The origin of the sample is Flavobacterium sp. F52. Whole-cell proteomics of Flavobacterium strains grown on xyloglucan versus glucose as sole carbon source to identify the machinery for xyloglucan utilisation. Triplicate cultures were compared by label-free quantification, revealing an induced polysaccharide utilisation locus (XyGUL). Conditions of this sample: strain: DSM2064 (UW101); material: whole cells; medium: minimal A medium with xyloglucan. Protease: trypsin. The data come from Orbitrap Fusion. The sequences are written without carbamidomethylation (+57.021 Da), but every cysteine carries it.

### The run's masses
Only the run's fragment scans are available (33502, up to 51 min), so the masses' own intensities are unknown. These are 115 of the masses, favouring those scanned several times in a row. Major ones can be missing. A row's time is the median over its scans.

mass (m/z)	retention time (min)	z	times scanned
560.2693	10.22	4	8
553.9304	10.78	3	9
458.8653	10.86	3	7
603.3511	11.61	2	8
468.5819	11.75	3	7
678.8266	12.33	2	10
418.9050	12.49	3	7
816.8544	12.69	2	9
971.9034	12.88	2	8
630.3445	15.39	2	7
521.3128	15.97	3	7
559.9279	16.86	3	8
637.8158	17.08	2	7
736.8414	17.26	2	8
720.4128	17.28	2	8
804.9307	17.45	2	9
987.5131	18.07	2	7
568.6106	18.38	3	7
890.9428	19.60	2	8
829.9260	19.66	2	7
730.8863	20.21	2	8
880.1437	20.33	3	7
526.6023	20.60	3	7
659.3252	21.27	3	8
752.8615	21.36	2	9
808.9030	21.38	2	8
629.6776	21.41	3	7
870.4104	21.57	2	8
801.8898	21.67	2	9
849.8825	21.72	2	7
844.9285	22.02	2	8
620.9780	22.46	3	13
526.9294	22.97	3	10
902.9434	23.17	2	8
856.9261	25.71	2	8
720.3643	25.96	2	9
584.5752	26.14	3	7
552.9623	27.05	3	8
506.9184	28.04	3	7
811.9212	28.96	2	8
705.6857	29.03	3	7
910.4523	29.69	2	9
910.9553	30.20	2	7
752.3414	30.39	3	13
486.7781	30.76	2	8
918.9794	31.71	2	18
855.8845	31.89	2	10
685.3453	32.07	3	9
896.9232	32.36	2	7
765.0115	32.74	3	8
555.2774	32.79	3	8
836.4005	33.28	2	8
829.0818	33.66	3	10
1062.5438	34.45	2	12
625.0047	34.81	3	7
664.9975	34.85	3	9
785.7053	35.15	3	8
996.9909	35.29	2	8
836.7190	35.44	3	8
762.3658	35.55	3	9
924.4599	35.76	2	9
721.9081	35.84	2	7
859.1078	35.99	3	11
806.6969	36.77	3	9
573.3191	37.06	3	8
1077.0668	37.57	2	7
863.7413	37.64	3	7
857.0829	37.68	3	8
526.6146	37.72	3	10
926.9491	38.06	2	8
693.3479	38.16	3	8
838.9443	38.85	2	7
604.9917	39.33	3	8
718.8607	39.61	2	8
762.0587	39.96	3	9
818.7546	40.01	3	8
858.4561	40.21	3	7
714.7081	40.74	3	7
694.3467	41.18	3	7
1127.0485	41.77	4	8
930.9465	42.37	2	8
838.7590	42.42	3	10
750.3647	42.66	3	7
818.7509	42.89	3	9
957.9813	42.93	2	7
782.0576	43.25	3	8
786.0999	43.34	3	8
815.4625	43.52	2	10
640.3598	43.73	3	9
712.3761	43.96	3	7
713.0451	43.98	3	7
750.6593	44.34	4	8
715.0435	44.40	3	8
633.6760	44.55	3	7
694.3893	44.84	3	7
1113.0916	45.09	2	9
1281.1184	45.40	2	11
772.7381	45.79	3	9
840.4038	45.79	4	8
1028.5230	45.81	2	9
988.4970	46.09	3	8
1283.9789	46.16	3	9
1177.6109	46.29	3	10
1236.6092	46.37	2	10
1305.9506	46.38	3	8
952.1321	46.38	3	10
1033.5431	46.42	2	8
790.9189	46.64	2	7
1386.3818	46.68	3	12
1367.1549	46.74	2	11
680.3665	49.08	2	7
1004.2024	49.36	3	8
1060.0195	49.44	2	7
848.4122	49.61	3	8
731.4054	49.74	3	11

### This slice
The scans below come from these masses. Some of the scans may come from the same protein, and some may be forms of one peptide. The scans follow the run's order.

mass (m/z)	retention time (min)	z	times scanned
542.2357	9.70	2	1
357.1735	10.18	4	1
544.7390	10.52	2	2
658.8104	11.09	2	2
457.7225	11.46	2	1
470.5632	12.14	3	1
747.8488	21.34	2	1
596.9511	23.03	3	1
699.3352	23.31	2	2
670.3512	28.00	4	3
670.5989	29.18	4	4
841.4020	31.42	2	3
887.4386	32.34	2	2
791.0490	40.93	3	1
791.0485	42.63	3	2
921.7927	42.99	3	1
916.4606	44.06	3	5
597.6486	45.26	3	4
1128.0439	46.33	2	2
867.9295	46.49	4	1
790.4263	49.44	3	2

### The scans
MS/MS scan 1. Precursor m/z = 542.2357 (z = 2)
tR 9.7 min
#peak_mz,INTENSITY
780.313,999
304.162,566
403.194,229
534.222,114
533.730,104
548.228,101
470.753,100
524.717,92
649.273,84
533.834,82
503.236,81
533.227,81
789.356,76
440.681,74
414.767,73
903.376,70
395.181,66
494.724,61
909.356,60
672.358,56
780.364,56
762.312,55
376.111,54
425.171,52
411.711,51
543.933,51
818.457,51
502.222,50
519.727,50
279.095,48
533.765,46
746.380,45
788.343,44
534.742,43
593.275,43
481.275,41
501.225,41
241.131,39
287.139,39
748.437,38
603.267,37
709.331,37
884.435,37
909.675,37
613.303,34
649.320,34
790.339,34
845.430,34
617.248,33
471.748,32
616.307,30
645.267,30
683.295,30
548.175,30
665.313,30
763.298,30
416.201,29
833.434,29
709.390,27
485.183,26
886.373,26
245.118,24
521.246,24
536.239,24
Proposed peptide: YDRTEDER
ID confidence: secure, 99%
Not ruled out: n/a
From: DNA-directed RNA polymerase subunit beta (rpoB, A0AAC9CZB4, Flavobacterium anhuiense)
Assignments: 304.162: y2; 548.228: y4; 649.273: y5; 403.194: y6 2+; 279.095: b2; 536.239: b4; 780.313: b6; 909.356: b7; 287.139: y2-NH3; 788.343: y6-NH3; 903.376: y7-NH3; 762.312: b6-H2O; 763.298: b6-NH3; 533.227: p-H2O 2+; 533.730: p-NH3 2+; 502.222: int DRTE

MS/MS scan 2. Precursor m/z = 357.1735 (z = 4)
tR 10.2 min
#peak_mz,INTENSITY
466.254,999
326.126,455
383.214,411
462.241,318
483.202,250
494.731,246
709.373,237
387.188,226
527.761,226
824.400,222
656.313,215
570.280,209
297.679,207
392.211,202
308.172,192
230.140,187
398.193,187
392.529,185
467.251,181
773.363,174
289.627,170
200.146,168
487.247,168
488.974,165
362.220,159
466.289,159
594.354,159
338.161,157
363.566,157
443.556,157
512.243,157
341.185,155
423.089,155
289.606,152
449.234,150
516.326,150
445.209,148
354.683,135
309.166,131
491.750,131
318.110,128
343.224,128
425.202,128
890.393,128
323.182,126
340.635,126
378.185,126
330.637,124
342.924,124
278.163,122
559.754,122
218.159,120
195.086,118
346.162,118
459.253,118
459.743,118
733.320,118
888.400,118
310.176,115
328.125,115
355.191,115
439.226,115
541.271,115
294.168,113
Proposed peptide: LGHMVDDKM(+15.99)HAR
ID confidence: probable, 90%
Not ruled out: n/a
From: DNA-directed RNA polymerase subunit beta (rpoB, A0AAC9CZB4, Flavobacterium anhuiense)
Assignments: 383.214: y3; 773.363: y6; 387.188: y6 2+; 888.400: y7; 559.754: y9 2+; 308.172: b3; 466.254: y4-CH4SO; 709.373: y6-CH4SO; 355.191: y6-CH4SO 2+; 378.185: y6-H2O 2+; 824.400: y7-CH4SO; 527.761: y9-CH4SO 2+

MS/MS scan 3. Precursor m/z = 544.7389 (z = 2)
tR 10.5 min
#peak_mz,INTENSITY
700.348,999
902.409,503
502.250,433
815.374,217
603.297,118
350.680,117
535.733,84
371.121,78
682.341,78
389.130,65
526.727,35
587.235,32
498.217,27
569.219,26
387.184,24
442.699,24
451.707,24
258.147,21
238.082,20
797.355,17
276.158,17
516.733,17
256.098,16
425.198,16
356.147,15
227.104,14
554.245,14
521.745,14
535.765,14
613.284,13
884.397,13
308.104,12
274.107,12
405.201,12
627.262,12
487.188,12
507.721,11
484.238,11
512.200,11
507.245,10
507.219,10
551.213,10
Proposed peptide: GESDPTPEEK
ID confidence: secure, 99%
Not ruled out: n/a
From: DNA-directed RNA polymerase subunit beta (rpoB, A0AAC9CZB4, Flavobacterium anhuiense)
Assignments: 276.158: y2; 405.201: y3; 502.250: y4; 603.297: y5; 700.348: y6; 350.680: y6 2+; 815.374: y7; 902.409: y8; 451.707: y8 2+; 274.107: b3; 389.130: b4; 587.235: b6; 258.147: y2-H2O; 387.184: y3-H2O; 484.238: y4-H2O; 682.341: y6-H2O; 797.355: y7-H2O; 884.397: y8-H2O; 442.699: y8-H2O 2+; 507.219: y9-H2O 2+; 507.721: y9-NH3 2+; 371.121: b4-H2O; 569.219: b6-H2O; 535.733: p-H2O 2+; 227.104: int PE; 356.147: int PEE; 554.245: int PTPEE

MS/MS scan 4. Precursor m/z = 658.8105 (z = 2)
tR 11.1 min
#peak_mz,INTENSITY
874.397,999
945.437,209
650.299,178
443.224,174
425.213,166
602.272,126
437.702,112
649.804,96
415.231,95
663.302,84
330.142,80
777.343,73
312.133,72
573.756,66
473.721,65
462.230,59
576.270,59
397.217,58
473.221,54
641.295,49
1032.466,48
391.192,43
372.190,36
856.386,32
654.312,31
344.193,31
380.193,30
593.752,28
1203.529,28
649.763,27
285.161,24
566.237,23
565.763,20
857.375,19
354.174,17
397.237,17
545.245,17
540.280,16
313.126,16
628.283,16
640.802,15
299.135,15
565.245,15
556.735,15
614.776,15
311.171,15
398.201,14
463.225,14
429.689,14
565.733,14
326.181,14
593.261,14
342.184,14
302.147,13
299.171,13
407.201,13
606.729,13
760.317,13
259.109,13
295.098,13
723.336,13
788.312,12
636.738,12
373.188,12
Proposed peptide: LGGGSAPNSNASER
ID confidence: secure, 99%
Not ruled out: n/a
Assignments: 391.192: y3; 462.230: y4; 576.270: y5; 663.302: y6; 777.343: y7; 874.397: y8; 437.702: y8 2+; 945.437: y9; 473.221: y9 2+; 1032.466: y10; 545.245: y11 2+; 573.756: y12 2+; 1203.529: y13; 602.272: y13 2+; 372.190: b5; 443.224: b6; 540.280: b7; 654.312: b8; 373.188: y3-H2O; 760.317: y7-NH3; 856.386: y8-H2O; 857.375: y8-NH3; 565.245: y12-NH3 2+; 593.261: y13-H2O 2+; 593.752: y13-NH3 2+; 354.174: b5-H2O; 425.213: b6-H2O; 723.336: b9-H2O; 344.193: a5; 415.231: a6; 649.804: p-H2O 2+; 650.299: p-NH3 2+; 299.135: int PNS

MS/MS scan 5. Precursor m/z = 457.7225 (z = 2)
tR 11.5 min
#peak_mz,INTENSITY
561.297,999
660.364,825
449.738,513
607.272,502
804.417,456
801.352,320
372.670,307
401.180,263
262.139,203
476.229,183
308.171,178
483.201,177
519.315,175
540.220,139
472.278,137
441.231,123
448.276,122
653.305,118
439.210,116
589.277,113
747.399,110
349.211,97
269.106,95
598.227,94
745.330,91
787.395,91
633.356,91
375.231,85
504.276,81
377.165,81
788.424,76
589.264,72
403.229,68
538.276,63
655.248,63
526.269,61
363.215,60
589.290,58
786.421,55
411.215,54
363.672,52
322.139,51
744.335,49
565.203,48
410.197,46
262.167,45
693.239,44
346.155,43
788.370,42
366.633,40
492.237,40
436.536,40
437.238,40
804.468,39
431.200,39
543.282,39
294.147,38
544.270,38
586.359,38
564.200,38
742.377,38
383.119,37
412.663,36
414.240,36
Proposed peptide: LGHMVDDK
ID confidence: secure, 99%
Not ruled out: n/a
From: DNA-directed RNA polymerase subunit beta (rpoB, A0AAC9CZB4, Flavobacterium anhuiense)
Assignments: 262.139: y2; 377.165: y3; 476.229: y4; 607.272: y5; 744.335: y6; 372.670: y6 2+; 801.352: y7; 401.180: y7 2+; 308.171: b3; 439.210: b4; 538.276: b5; 653.305: b6; 589.264: y5-H2O; 411.215: a4; 483.201: int HMVD

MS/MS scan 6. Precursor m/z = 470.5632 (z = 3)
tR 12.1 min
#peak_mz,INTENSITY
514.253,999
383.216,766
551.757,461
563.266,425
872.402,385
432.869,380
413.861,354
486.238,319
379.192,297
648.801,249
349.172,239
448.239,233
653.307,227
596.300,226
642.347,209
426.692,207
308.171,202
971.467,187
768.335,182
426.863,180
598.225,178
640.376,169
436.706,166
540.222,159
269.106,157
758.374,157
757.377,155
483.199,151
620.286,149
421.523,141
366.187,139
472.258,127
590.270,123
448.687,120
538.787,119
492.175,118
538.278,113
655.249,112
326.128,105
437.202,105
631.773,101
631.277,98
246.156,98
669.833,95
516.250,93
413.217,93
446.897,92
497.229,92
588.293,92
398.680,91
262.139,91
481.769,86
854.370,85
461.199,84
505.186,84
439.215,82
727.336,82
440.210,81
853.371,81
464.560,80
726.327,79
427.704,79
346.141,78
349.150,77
Compared with scan 2, the neutral mass is about 16.00 Da lighter. The peaks in common include that scan's b3 and y3. Moved by the same mass, divided by the ion's charge: scan 2's y6 to 757.377, y6 2+ to 379.192, y7 to 872.402, y9 2+ to 551.757.
Proposed peptide: LGHMVDDKMHAR
ID confidence: secure, 99%
Not ruled out: n/a
From: DNA-directed RNA polymerase subunit beta (rpoB, A0AAC9CZB4, Flavobacterium anhuiense)
Assignments: 246.156: y2; 383.216: y3; 514.253: y4; 642.347: y5; 757.377: y6; 379.192: y6 2+; 872.402: y7; 436.706: y7 2+; 971.467: y8; 486.238: y8 2+; 551.757: y9 2+; 620.286: y10 2+; 413.861: y10 3+; 648.801: y11 2+; 432.869: y11 3+; 308.171: b3; 439.215: b4; 538.278: b5; 653.307: b6; 768.335: b7; 366.187: y3-NH3; 497.229: y4-NH3; 427.704: y7-H2O 2+; 440.210: b8-NH3 2+; 464.560: p-H2O 3+; 269.106: int HM; 326.128: int GHM; 346.141: int MVD; 483.199: int HMVD

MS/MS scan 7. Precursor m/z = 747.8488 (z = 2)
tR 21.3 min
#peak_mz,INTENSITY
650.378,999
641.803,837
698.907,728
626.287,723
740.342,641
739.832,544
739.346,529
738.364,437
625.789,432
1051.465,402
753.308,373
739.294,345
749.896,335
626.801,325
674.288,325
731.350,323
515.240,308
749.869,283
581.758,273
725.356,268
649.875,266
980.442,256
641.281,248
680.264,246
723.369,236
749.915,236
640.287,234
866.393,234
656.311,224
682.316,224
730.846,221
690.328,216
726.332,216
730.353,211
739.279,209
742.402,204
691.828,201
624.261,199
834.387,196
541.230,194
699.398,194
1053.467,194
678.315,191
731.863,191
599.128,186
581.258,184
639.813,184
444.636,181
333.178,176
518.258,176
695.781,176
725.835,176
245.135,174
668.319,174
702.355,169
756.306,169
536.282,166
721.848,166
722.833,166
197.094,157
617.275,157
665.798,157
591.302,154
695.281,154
Proposed peptide: MIAQANIEM(+15.99)DASGK
ID confidence: secure, 99%
Not ruled out: n/a
From: DNA-directed RNA polymerase subunit beta (rpoB, A0AAC9CZB4, Flavobacterium anhuiense)
Assignments: 624.261: y6; 753.308: y7; 866.393: y8; 980.442: y9; 1051.465: y10; 625.789: y12 2+; 682.316: y13 2+; 245.135: b2; 742.402: b7; 581.258: y11-H2O 2+; 581.758: y11-NH3 2+; 617.275: y12-NH3 2+; 725.356: b7-NH3; 739.346: p-NH3 2+

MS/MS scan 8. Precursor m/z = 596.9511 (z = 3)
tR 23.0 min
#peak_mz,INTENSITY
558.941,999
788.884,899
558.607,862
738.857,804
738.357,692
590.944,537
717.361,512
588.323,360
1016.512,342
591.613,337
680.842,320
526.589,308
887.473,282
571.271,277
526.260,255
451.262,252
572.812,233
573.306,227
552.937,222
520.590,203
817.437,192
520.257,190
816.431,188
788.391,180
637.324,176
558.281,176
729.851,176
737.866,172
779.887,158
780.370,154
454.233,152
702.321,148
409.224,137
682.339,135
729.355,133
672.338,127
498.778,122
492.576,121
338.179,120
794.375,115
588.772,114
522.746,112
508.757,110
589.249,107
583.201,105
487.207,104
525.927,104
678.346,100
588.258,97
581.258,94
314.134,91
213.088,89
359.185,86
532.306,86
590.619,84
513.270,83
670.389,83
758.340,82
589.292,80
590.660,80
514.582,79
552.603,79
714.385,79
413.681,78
Proposed peptide: DPTN(+0.98)SEKEAVEHIYR
ID confidence: secure, 98%
Not ruled out: n/a
From: DNA-directed RNA polymerase subunit beta (rpoB, A0AAC9CZB4, Flavobacterium anhuiense)
Assignments: 338.179: y2; 451.262: y3; 588.323: y4; 717.361: y5; 359.185: y5 2+; 816.431: y6; 887.473: y7; 1016.512: y8; 508.757: y8 2+; 572.812: y9 2+; 637.324: y10 2+; 680.842: y11 2+; 738.357: y12 2+; 492.576: y12 3+; 788.884: y13 2+; 526.260: y13 3+; 558.607: y14 3+; 213.088: b2; 314.134: b3; 487.207: b9 2+; 672.338: y11-NH3 2+; 729.355: y12-H2O 2+; 729.851: y12-NH3 2+; 779.887: y13-H2O 2+; 780.370: y13-NH3 2+; 590.944: p-H2O 3+; 558.941: y14 3+ isotope; 738.857: y12 2+ isotope; 817.437: y6 isotope

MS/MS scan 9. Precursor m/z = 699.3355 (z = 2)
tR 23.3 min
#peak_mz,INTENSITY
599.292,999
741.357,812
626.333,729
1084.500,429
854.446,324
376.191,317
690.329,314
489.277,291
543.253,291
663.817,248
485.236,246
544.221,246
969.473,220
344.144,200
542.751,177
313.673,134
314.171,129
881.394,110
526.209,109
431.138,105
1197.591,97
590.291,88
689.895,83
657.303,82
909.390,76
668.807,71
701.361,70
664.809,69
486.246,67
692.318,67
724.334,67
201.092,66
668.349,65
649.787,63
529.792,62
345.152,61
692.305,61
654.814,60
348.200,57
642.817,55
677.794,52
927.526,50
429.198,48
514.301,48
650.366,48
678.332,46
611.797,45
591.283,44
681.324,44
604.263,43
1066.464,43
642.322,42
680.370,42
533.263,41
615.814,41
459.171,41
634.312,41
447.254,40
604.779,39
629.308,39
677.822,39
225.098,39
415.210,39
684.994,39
Proposed peptide: AEIDDIDHLSNR
ID confidence: secure, 99%
Not ruled out: n/a
From: DNA-directed RNA polymerase subunit beta (rpoB, A0AAC9CZB4, Flavobacterium anhuiense)
Assignments: 376.191: y3; 489.277: y4; 626.333: y5; 741.357: y6; 854.446: y7; 969.473: y8; 485.236: y8 2+; 1084.500: y9; 542.751: y9 2+; 1197.591: y10; 599.292: y10 2+; 663.817: y11 2+; 314.171: b3; 429.198: b4; 544.221: b5; 657.303: b6; 909.390: b8; 724.334: y6-NH3; 590.291: y10-H2O 2+; 654.814: y11-H2O 2+; 526.209: b5-H2O; 629.308: a6; 881.394: a8; 690.329: p-H2O 2+; 344.144: int IDD; 459.171: int DDID

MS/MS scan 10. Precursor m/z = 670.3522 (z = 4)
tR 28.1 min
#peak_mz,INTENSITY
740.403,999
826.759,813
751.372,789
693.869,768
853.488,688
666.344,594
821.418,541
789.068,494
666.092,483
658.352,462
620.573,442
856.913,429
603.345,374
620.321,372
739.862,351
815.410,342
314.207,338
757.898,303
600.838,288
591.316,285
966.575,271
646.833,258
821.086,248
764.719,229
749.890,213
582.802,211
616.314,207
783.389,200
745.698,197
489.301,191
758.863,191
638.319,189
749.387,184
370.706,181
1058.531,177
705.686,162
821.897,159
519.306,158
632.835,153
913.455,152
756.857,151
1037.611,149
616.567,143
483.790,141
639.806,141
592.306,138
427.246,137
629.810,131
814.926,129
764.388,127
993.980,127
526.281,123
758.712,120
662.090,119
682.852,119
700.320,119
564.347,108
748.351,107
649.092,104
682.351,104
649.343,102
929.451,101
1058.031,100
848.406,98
Proposed peptide: SILLHKEDNNQADYAIIHNTLQK
ID confidence: secure, 99%
Not ruled out: n/a
From: DNA-directed RNA polymerase subunit beta (rpoB, A0AAC9CZB4, Flavobacterium anhuiense)
Assignments: 489.301: y4; 603.345: y5; 740.403: y6; 370.706: y6 2+; 853.488: y7; 427.246: y7 2+; 966.575: y8; 483.790: y8 2+; 1037.611: y9; 519.306: y9 2+; 600.838: y10 2+; 658.352: y11 2+; 693.869: y12 2+; 757.898: y13 2+; 814.926: y14 2+; 929.451: y16 2+; 993.980: y17 2+; 1058.031: y18 2+; 705.686: y18 3+; 751.372: y19 3+; 789.068: y20 3+; 826.759: y21 3+; 620.321: y21 4+; 314.207: b3; 564.347: b5; 582.802: b10 2+; 646.833: b11 2+; 682.351: b12 2+; 739.862: b13 2+; 856.913: b15 2+; 913.455: b16 2+; 764.388: b20 3+; 649.343: y11-H2O 2+; 749.387: y13-NH3 2+; 638.319: b11-NH3 2+; 848.406: b15-NH3 2+; 666.092: p-NH3 4+; 620.573: y21 4+ isotope; 666.344: p-NH3 4+ isotope; 682.852: b12 2+ isotope; 749.890: y13-NH3 2+ isotope; 764.719: b20 3+ isotope; 1058.531: y18 2+ isotope

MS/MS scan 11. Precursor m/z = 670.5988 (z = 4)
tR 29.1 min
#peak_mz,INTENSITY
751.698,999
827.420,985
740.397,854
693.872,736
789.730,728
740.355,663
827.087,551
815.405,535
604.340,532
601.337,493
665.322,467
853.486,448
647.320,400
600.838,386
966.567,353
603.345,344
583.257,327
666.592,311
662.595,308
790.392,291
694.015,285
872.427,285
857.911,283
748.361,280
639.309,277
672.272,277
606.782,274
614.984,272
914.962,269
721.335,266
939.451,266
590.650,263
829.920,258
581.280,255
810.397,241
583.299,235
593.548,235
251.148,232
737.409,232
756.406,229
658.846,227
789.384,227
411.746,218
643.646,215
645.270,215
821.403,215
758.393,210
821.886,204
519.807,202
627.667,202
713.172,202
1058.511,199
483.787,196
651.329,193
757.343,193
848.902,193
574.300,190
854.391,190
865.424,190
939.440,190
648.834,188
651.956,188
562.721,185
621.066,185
Compared with scan 10, the neutral mass is about 0.99 Da heavier. Recurring here: scan 10's y5, y6, y7, y8, y8 2+, y10 2+ and y12 2+. Moved by the same mass, divided by the ion's charge: that scan's b10 2+ to 583.299, b11 2+ to 647.320, b13 2+ to 740.355, y14 2+ to 815.405, y18 2+ to 1058.511.
Proposed peptide: SILLHKEDNN(+0.98)QADYAIIHNTLQK
ID confidence: uncertain, 60%
Not ruled out: SILLHKEDNNQ(+0.98)ADYAIIHNTLQK [outside chance, 20%]; SILLHKEDN(+0.98)NQADYAIIHNTLQK [outside chance, 20%]
From: DNA-directed RNA polymerase subunit beta (rpoB, A0AAC9CZB4, Flavobacterium anhuiense)
Assignments for the leading candidate: 603.345: y5; 740.397: y6; 853.486: y7; 966.567: y8; 483.787: y8 2+; 600.838: y10 2+; 693.872: y12 2+; 815.405: y14 2+; 872.427: y15 2+; 1058.511: y18 2+; 751.698: y19 3+; 789.384: y20 3+; 827.087: y21 3+; 648.834: y22 4+; 583.299: b10 2+; 647.320: b11 2+; 740.355: b13 2+; 821.886: b14 2+; 848.902: b15-NH3 2+; 601.337: y10 2+ isotope; 827.420: y21 3+ isotope

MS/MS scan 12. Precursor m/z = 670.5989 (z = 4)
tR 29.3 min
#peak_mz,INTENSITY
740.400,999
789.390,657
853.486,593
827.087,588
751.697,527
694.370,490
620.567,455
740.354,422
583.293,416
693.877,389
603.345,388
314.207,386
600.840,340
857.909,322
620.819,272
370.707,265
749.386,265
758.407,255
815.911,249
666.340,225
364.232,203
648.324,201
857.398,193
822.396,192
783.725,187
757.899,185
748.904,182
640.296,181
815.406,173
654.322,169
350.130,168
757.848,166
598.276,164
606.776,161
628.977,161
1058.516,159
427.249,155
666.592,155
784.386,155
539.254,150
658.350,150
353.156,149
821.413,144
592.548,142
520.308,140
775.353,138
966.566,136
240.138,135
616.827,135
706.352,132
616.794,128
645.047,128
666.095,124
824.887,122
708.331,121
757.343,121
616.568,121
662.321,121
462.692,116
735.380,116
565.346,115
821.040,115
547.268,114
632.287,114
Against scan 10, the neutral mass is about 0.99 Da heavier. Shared peaks include scan 10's y6 2+, y7, y7 2+, y8, y10 2+, y11 2+, y12 2+ and y13 2+. Shifted by that mass, divided by the ion's charge: scan 10's b10 2+ to 583.293, b13 2+ to 740.354, b15 2+ to 857.398, y14 2+ to 815.406, y18 2+ to 1058.516.
Proposed peptide: SILLHKEDNN(+0.98)QADYAIIHNTLQK
ID confidence: probable, 85%
Not ruled out: SILLHKEDN(+0.98)NQADYAIIHNTLQK [outside chance, 10%]
From: DNA-directed RNA polymerase subunit beta (rpoB, A0AAC9CZB4, Flavobacterium anhuiense)
Assignments for the leading candidate: 603.345: y5; 740.400: y6; 370.707: y6 2+; 853.486: y7; 427.249: y7 2+; 966.566: y8; 600.840: y10 2+; 658.350: y11 2+; 693.877: y12 2+; 757.899: y13 2+; 815.406: y14 2+; 1058.516: y18 2+; 751.697: y19 3+; 789.390: y20 3+; 827.087: y21 3+; 620.567: y21 4+; 314.207: b3; 583.293: b10 2+; 740.354: b13 2+; 857.398: b15 2+; 748.904: y13-H2O 2+; 749.386: y13-NH3 2+; 666.095: p-H2O 4+; 666.340: p-NH3 4+; 353.156: int HNT; 364.232: int LLH; 620.819: y21 4+ isotope; 666.592: p-NH3 4+ isotope; 758.407: y13 2+ isotope; 815.911: y14 2+ isotope

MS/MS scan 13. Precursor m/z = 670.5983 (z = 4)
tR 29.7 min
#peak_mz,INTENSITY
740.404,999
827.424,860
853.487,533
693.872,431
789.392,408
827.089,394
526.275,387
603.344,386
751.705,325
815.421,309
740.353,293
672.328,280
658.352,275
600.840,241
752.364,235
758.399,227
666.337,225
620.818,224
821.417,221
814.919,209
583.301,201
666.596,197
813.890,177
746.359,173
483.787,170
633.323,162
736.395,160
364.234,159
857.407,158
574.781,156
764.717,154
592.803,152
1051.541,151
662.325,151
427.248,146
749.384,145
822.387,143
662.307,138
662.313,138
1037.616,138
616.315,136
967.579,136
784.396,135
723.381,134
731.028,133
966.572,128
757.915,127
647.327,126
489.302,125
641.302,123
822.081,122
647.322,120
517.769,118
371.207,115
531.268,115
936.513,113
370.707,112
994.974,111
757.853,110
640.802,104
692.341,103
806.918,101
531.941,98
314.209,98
Same precursor as scan 12 and at about the same time. A modification may sit on another residue here, which would move the fragments between the two sites. Recurring here: that scan's y7 2+, y8, y10 2+, y11 2+, y12 2+, y19 3+, y20 3+ and y21 3+.
Proposed peptide: SILLHKEDN(+0.98)NQADYAIIHNTLQK
ID confidence: probable, 95%
Not ruled out: n/a
From: DNA-directed RNA polymerase subunit beta (rpoB, A0AAC9CZB4, Flavobacterium anhuiense)
Assignments: 489.302: y4; 603.344: y5; 740.404: y6; 370.707: y6 2+; 853.487: y7; 427.248: y7 2+; 966.572: y8; 483.787: y8 2+; 1037.616: y9; 600.840: y10 2+; 658.352: y11 2+; 693.872: y12 2+; 814.919: y14 2+; 751.705: y19 3+; 789.392: y20 3+; 827.089: y21 3+; 314.209: b3; 936.513: b8; 1051.541: b9; 526.275: b9 2+; 583.301: b10 2+; 647.327: b11 2+; 740.353: b13 2+; 857.407: b15 2+; 731.028: b19 3+; 764.717: b20 3+; 723.381: y6-NH3; 749.384: y13-NH3 2+; 574.781: b10-NH3 2+; 666.337: p-NH3 4+; 364.234: int LLH; 815.421: y14 2+ isotope; 827.424: y21 3+ isotope; 967.579: y8 isotope

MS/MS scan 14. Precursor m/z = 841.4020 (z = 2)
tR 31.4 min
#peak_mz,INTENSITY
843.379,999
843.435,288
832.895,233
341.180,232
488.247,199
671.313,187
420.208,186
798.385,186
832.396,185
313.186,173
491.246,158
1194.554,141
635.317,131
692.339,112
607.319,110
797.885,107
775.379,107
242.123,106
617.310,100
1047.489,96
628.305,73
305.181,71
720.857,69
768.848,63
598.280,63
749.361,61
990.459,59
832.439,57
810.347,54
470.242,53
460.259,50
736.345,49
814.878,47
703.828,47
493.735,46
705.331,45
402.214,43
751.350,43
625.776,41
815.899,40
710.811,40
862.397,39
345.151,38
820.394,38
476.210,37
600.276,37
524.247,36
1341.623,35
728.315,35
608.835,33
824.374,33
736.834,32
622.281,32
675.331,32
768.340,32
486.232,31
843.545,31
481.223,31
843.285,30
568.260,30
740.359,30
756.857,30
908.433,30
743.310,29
Proposed peptide: SPGVFFGQSFHAN(+0.98)GTK
ID confidence: secure, 98%
Not ruled out: n/a
From: DNA-directed RNA polymerase subunit beta (rpoB, A0AAC9CZB4, Flavobacterium anhuiense)
Assignments: 305.181: y3; 420.208: y4; 491.246: y5; 628.305: y6; 775.379: y7; 862.397: y8; 990.459: y9; 1047.489: y10; 524.247: y10 2+; 1194.554: y11; 1341.623: y12; 671.313: y12 2+; 720.857: y13 2+; 749.361: y14 2+; 797.885: y15 2+; 341.180: b4; 488.247: b5; 635.317: b6; 692.339: b7; 820.394: b8; 768.340: b15 2+; 740.359: y14-H2O 2+; 470.242: b5-H2O; 617.310: b6-H2O; 313.186: a4; 607.319: a6; 832.396: p-H2O 2+; 832.895: p-NH3 2+; 798.385: y15 2+ isotope

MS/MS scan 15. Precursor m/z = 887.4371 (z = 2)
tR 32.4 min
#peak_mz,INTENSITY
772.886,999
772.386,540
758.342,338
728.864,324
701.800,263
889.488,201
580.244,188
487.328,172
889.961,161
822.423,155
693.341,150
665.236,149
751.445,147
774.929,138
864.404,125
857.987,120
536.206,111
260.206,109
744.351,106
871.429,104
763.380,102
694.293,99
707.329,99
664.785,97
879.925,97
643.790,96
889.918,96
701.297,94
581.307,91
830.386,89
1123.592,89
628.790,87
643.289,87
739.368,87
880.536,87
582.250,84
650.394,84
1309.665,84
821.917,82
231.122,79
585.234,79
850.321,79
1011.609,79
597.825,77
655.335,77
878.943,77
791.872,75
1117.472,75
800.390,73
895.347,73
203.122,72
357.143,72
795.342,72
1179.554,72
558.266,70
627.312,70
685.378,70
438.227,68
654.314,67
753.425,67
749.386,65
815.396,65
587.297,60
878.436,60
Proposed peptide: MVSFDADEKTYNLIK
ID confidence: secure, 99%
Not ruled out: n/a
From: DNA-directed RNA polymerase subunit beta (rpoB, A0AAC9CZB4, Flavobacterium anhuiense)
Assignments: 487.328: y4; 650.394: y5; 751.445: y6; 1123.592: y9; 597.825: y10 2+; 1309.665: y11; 655.335: y11 2+; 728.864: y12 2+; 772.386: y13 2+; 821.917: y14 2+; 580.244: b5; 895.347: b8; 701.297: b12 2+; 763.380: y13-H2O 2+; 203.122: a2; 878.436: p-H2O 2+; 878.943: p-NH3 2+; 772.886: y13 2+ isotope; 822.423: y14 2+ isotope

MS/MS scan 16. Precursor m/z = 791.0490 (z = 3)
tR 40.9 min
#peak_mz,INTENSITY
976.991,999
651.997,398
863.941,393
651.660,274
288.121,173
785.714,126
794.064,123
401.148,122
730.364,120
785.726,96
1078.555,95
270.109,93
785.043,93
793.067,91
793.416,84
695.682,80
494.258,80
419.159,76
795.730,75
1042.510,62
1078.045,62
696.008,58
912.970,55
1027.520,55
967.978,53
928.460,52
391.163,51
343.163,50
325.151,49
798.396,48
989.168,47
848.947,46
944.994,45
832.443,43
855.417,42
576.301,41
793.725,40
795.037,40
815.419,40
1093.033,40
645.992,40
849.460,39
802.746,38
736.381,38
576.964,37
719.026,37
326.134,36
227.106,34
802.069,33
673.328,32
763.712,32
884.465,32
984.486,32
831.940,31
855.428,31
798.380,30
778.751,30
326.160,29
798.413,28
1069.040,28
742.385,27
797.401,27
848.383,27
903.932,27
Proposed peptide: GETMPEPGLPESFNVLM(+15.99)HELK
ID confidence: probable, 90%
Not ruled out: n/a
From: DNA-directed RNA polymerase subunit beta (rpoB, A0AAC9CZB4, Flavobacterium anhuiense)
Assignments: 673.328: y5; 730.364: y12 2+; 815.419: y14 2+; 863.941: y15 2+; 928.460: y16 2+; 976.991: y17 2+; 1042.510: y18 2+; 1093.033: y19 2+; 288.121: b3; 419.159: b4; 831.940: y15-CH4SO 2+; 855.428: y15-NH3 2+; 944.994: y17-CH4SO 2+; 967.978: y17-H2O 2+; 270.109: b3-H2O; 401.148: b4-H2O; 391.163: a4; 785.043: p-H2O 3+; 494.258: int PEPGL; 832.443: y15-CH4SO 2+ isotope

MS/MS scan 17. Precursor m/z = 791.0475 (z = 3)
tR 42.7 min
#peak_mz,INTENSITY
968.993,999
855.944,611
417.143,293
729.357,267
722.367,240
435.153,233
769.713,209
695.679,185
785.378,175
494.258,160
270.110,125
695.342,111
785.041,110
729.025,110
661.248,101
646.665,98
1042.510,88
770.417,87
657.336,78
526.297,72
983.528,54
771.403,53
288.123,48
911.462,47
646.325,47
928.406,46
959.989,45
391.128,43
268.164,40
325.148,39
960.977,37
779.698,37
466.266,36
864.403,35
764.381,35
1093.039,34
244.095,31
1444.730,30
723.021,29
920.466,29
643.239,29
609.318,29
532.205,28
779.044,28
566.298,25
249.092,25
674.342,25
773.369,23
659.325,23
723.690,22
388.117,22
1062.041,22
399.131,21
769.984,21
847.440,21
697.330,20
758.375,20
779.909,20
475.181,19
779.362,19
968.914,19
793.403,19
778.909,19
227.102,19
Proposed peptide: GETM(+15.99)PEPGLPESFNVLMHELK
ID confidence: secure, 99%
Not ruled out: n/a
From: DNA-directed RNA polymerase subunit beta (rpoB, A0AAC9CZB4, Flavobacterium anhuiense)
Assignments: 526.297: y4; 657.336: y5; 770.417: y6; 983.528: y8; 609.318: y10 2+; 722.367: y12 2+; 778.909: y13 2+; 855.944: y15 2+; 920.466: y16 2+; 968.993: y17 2+; 1042.510: y18 2+; 695.342: y18 3+; 1093.039: y19 2+; 729.025: y19 3+; 435.153: b4; 532.205: b5; 661.248: b6; 928.406: b9; 911.462: y16-H2O 2+; 959.989: y17-H2O 2+; 270.110: b3-H2O; 417.143: b4-H2O; 643.239: b6-H2O; 864.403: b9-CH4SO; 769.713: p-CH4SO 3+; 785.041: p-H2O 3+; 227.102: int PE; 249.092: int TM(+15.99); 268.164: int PGL; 475.181: int ETM(+15.99)P; 494.258: int PEPGL; 695.679: y18 3+ isotope; 729.357: y19 3+ isotope; 785.378: p-H2O 3+ isotope

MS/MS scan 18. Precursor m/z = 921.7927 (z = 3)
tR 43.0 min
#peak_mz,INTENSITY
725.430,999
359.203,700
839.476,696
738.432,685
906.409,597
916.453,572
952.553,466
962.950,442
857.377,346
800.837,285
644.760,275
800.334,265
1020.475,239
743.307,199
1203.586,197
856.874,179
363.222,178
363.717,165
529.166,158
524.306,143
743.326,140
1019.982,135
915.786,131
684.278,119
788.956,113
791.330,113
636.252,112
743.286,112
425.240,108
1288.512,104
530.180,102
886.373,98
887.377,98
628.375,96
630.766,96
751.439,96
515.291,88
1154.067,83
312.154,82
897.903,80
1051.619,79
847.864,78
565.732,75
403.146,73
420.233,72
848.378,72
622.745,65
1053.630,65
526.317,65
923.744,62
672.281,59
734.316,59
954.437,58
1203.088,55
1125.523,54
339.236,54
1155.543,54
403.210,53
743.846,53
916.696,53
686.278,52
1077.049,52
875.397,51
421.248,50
Proposed peptide: HEDM(+15.99)PFLEDGTPVDIVLNPLGVPSR
ID confidence: secure, 99%
Not ruled out: n/a
From: DNA-directed RNA polymerase subunit beta (rpoB, A0AAC9CZB4, Flavobacterium anhuiense)
Assignments: 359.203: y3; 515.291: y5; 628.375: y6; 725.430: y7; 363.222: y7 2+; 839.476: y8; 420.233: y8 2+; 952.553: y9; 1051.619: y10; 526.317: y10 2+; 738.432: y14 2+; 788.956: y15 2+; 529.166: b4; 886.373: b7; 565.732: b9 2+; 1288.512: b11; 644.760: b11 2+; 800.334: b14 2+; 856.874: b15 2+; 906.409: b16 2+; 962.950: b17 2+; 1019.982: b18 2+; 1203.088: b22 2+; 684.278: b12-H2O 2+; 791.330: b14-H2O 2+; 847.864: b15-H2O 2+; 915.786: p-H2O 3+; 312.154: int PVD; 403.146: int EDGT; 425.240: int PVDI; 524.306: int PVDIV; 800.837: b14 2+ isotope; 857.377: b15 2+ isotope; 887.377: b7 isotope; 1020.475: b18 2+ isotope

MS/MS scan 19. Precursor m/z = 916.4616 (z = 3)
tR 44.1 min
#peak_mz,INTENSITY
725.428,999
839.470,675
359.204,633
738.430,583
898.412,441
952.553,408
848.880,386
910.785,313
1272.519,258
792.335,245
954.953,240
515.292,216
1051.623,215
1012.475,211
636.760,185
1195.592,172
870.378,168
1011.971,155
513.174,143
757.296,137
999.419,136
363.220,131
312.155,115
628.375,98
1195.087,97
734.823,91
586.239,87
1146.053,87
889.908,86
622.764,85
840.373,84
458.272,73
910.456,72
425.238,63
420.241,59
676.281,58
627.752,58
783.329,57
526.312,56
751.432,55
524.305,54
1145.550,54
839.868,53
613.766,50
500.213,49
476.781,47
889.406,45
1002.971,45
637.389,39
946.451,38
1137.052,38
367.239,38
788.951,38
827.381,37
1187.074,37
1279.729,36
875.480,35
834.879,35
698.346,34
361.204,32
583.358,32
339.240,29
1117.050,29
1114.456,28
Relative to scan 18, this peptide measures about 15.99 Da lighter. Recurring here: that scan's y7 2+, y8, y8 2+, y9, y10, y10 2+, y14 2+ and y15 2+. Moved by the same mass, divided by the ion's charge: that scan's b4 to 513.174, b7 to 870.378, b11 to 1272.519, b11 2+ to 636.760, b14 2+ to 792.335.
Proposed peptide: HEDMPFLEDGTPVDIVLNPLGVPSR
ID confidence: secure, 99%
Not ruled out: n/a
From: DNA-directed RNA polymerase subunit beta (rpoB, A0AAC9CZB4, Flavobacterium anhuiense)
Assignments: 359.204: y3; 458.272: y4; 515.292: y5; 628.375: y6; 725.428: y7; 363.220: y7 2+; 839.470: y8; 420.241: y8 2+; 952.553: y9; 476.781: y9 2+; 1051.623: y10; 526.312: y10 2+; 1279.729: y12; 738.430: y14 2+; 788.951: y15 2+; 513.174: b4; 757.296: b6; 870.378: b7; 999.419: b8; 500.213: b8 2+; 1114.456: b9; 586.239: b10 2+; 1272.519: b11; 636.760: b11 2+; 734.823: b13 2+; 792.335: b14 2+; 848.880: b15 2+; 898.412: b16 2+; 954.953: b17 2+; 1011.971: b18 2+; 1117.050: b20 2+; 1145.550: b21 2+; 1195.087: b22 2+; 627.752: b11-H2O 2+; 676.281: b12-H2O 2+; 783.329: b14-H2O 2+; 839.868: b15-H2O 2+; 889.406: b16-H2O 2+; 1002.971: b18-H2O 2+; 910.456: p-H2O 3+; 910.785: p-NH3 3+; 312.155: int PVD; 425.238: int PVDI; 524.305: int PVDIV; 637.389: int PVDIVL; 840.373: b15-H2O 2+ isotope; 889.908: b16-H2O 2+ isotope; 1012.475: b18 2+ isotope; 1146.053: b21 2+ isotope; 1195.592: b22 2+ isotope

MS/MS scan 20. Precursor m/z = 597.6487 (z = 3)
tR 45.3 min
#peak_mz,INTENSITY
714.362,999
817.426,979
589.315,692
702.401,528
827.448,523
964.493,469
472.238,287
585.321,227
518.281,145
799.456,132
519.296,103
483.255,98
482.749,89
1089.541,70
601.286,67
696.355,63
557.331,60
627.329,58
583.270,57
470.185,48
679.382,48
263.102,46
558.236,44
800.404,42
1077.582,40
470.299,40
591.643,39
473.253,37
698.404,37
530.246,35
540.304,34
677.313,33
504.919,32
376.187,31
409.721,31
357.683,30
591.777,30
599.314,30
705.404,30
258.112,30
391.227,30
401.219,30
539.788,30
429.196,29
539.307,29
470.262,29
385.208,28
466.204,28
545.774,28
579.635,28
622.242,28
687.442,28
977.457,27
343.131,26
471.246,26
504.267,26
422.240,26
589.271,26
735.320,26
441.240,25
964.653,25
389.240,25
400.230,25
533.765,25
Proposed peptide: DKDILEIFDLAEEIK
ID confidence: secure, 99%
Not ruled out: n/a
From: DNA-directed RNA polymerase subunit beta (rpoB, A0AAC9CZB4, Flavobacterium anhuiense)
Assignments: 389.240: y3; 518.281: y4; 589.315: y5; 702.401: y6; 817.426: y7; 964.493: y8; 482.749: y8 2+; 1077.582: y9; 472.238: b4; 585.321: b5; 714.362: b6; 357.683: b6 2+; 827.448: b7; 1089.541: b9; 800.404: y7-NH3; 696.355: b6-H2O; 557.331: a5; 799.456: a7; 591.643: p-H2O 3+; 263.102: int FD; 376.187: int IFD; 429.196: int DLAE; 471.246: int DILE; 483.255: y8 2+ isotope

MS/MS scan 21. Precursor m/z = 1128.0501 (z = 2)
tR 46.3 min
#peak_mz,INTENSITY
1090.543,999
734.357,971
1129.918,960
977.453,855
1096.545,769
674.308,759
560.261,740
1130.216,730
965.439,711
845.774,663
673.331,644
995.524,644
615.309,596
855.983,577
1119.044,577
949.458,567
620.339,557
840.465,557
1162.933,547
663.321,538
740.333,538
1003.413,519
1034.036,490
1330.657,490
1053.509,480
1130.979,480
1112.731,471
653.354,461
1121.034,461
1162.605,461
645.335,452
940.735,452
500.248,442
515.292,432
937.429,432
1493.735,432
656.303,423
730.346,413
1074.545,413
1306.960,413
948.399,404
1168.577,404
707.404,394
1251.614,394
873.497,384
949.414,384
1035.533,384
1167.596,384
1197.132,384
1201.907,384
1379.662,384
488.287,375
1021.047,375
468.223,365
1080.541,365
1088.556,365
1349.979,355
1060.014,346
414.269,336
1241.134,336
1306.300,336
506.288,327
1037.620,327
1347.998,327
Proposed peptide: M(+15.99)NIGQIYETVLGWAGM(+15.99)NLGR
ID confidence: probable, 90%
Not ruled out: n/a
From: DNA-directed RNA polymerase subunit beta (rpoB, A0AAC9CZB4, Flavobacterium anhuiense)
Assignments: 663.321: y6; 734.357: y7; 977.453: y9; 1090.543: y10; 673.331: b6; 965.439: b8; 656.303: b6-NH3; 645.335: a6; 1119.044: p-H2O 2+

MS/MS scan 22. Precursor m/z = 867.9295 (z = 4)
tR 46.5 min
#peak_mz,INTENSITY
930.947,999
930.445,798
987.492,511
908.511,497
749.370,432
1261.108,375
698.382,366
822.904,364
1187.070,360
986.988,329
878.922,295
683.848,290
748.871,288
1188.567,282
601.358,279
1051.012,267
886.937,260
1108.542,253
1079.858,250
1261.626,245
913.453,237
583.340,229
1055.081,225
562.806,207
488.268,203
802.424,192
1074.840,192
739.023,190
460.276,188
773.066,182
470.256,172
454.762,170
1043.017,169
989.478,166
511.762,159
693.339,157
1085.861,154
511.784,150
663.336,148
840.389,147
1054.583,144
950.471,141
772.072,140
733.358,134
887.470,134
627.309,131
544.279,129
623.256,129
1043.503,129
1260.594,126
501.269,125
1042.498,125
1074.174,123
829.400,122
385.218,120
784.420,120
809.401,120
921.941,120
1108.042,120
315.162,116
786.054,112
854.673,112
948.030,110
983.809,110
Proposed peptide: TLSSVINSFFGTNQLSQFMDQTNPLAEITHK
ID confidence: secure, 99%
Not ruled out: n/a
From: DNA-directed RNA polymerase subunit beta (rpoB, A0AAC9CZB4, Flavobacterium anhuiense)
Assignments: 385.218: y3; 698.382: y6; 908.511: y8; 454.762: y8 2+; 511.784: y9 2+; 683.848: y12 2+; 749.370: y13 2+; 822.904: y14 2+; 886.937: y15 2+; 930.445: y16 2+; 986.988: y17 2+; 1051.012: y18 2+; 1108.042: y19 2+; 739.023: y19 3+; 1187.070: y21 2+; 1260.594: y22 2+; 488.268: b5; 601.358: b6; 802.424: b8; 921.941: y16-NH3 2+; 1042.498: y18-NH3 2+; 470.256: b5-H2O; 583.340: b6-H2O; 784.420: b8-H2O; 460.276: a5; 315.162: int INS; 930.947: y16 2+ isotope; 987.492: y17 2+ isotope; 1108.542: y19 2+ isotope

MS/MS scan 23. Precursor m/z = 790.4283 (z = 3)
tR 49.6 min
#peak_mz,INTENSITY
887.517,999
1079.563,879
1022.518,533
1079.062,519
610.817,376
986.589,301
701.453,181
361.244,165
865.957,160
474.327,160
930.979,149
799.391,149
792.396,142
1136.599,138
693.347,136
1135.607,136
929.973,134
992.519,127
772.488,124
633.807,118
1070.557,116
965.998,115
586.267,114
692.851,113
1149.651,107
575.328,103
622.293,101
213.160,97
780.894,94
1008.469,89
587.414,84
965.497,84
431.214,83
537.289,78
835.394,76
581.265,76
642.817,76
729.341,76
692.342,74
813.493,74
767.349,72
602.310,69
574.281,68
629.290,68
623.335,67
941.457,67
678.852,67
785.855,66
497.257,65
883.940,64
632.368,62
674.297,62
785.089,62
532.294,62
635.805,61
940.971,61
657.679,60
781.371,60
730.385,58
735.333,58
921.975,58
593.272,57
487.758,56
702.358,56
Proposed peptide: VLINAEGHGTVEYVDANIITIK
ID confidence: secure, 99%
Not ruled out: n/a
From: DNA-directed RNA polymerase subunit beta (rpoB, A0AAC9CZB4, Flavobacterium anhuiense)
Assignments: 361.244: y3; 474.327: y4; 587.414: y5; 701.453: y6; 772.488: y7; 887.517: y8; 986.589: y9; 1149.651: y10; 575.328: y10 2+; 929.973: y17 2+; 965.497: y18 2+; 1022.518: y19 2+; 1079.062: y20 2+; 1135.607: y21 2+; 213.160: b2; 992.519: b10; 610.817: b12 2+; 692.342: b13 2+; 799.391: b15 2+; 1070.557: y20-NH3 2+; 623.335: b6-NH3; 487.758: b10-H2O 2+; 537.289: b11-H2O 2+; 602.310: b12-NH3 2+; 965.998: y18 2+ isotope; 1079.563: y20 2+ isotope

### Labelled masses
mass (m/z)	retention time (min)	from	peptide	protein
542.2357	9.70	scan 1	YDRTEDER	rpoB
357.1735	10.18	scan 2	LGHMVDDKM(+15.99)HAR	rpoB
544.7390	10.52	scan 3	GESDPTPEEK	rpoB
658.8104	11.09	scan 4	LGGGSAPNSNASER	-
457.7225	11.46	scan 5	LGHMVDDK	rpoB
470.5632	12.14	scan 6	LGHMVDDKMHAR	rpoB
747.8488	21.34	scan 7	MIAQANIEM(+15.99)DASGK	rpoB
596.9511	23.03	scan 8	DPTN(+0.98)SEKEAVEHIYR	rpoB
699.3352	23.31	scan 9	AEIDDIDHLSNR	rpoB
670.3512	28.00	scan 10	SILLHKEDNNQADYAIIHNTLQK	rpoB
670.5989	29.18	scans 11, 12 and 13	SILLHKEDN(+0.98)NQADYAIIHNTLQK	rpoB
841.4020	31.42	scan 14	SPGVFFGQSFHAN(+0.98)GTK	rpoB
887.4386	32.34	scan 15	MVSFDADEKTYNLIK	rpoB
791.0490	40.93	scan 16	GETMPEPGLPESFNVLM(+15.99)HELK	rpoB
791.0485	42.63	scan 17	GETM(+15.99)PEPGLPESFNVLMHELK	rpoB
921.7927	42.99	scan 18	HEDM(+15.99)PFLEDGTPVDIVLNPLGVPSR	rpoB
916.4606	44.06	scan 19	HEDMPFLEDGTPVDIVLNPLGVPSR	rpoB
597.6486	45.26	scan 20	DKDILEIFDLAEEIK	rpoB
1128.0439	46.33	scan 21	M(+15.99)NIGQIYETVLGWAGM(+15.99)NLGR	rpoB
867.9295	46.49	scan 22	TLSSVINSFFGTNQLSQFMDQTNPLAEITHK	rpoB
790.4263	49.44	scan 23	VLINAEGHGTVEYVDANIITIK	rpoB

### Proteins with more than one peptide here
- Scans 1, 2, 3, 5, 6, 7, 8, 9, 10, 11, 12, 13, 14, 15, 16, 17, 18, 19, 20, 21, 22 and 23: 16 peptides of DNA-directed RNA polymerase subunit beta (rpoB, A0AAC9CZB4, Flavobacterium anhuiense). These scans cover residues 149-164, 212-226, 291-328, 400-411, 457-487, 577-590, 676-720, 856-865, 1065-1109, 1164-1175 and 1240-1260 of its 1270 residues.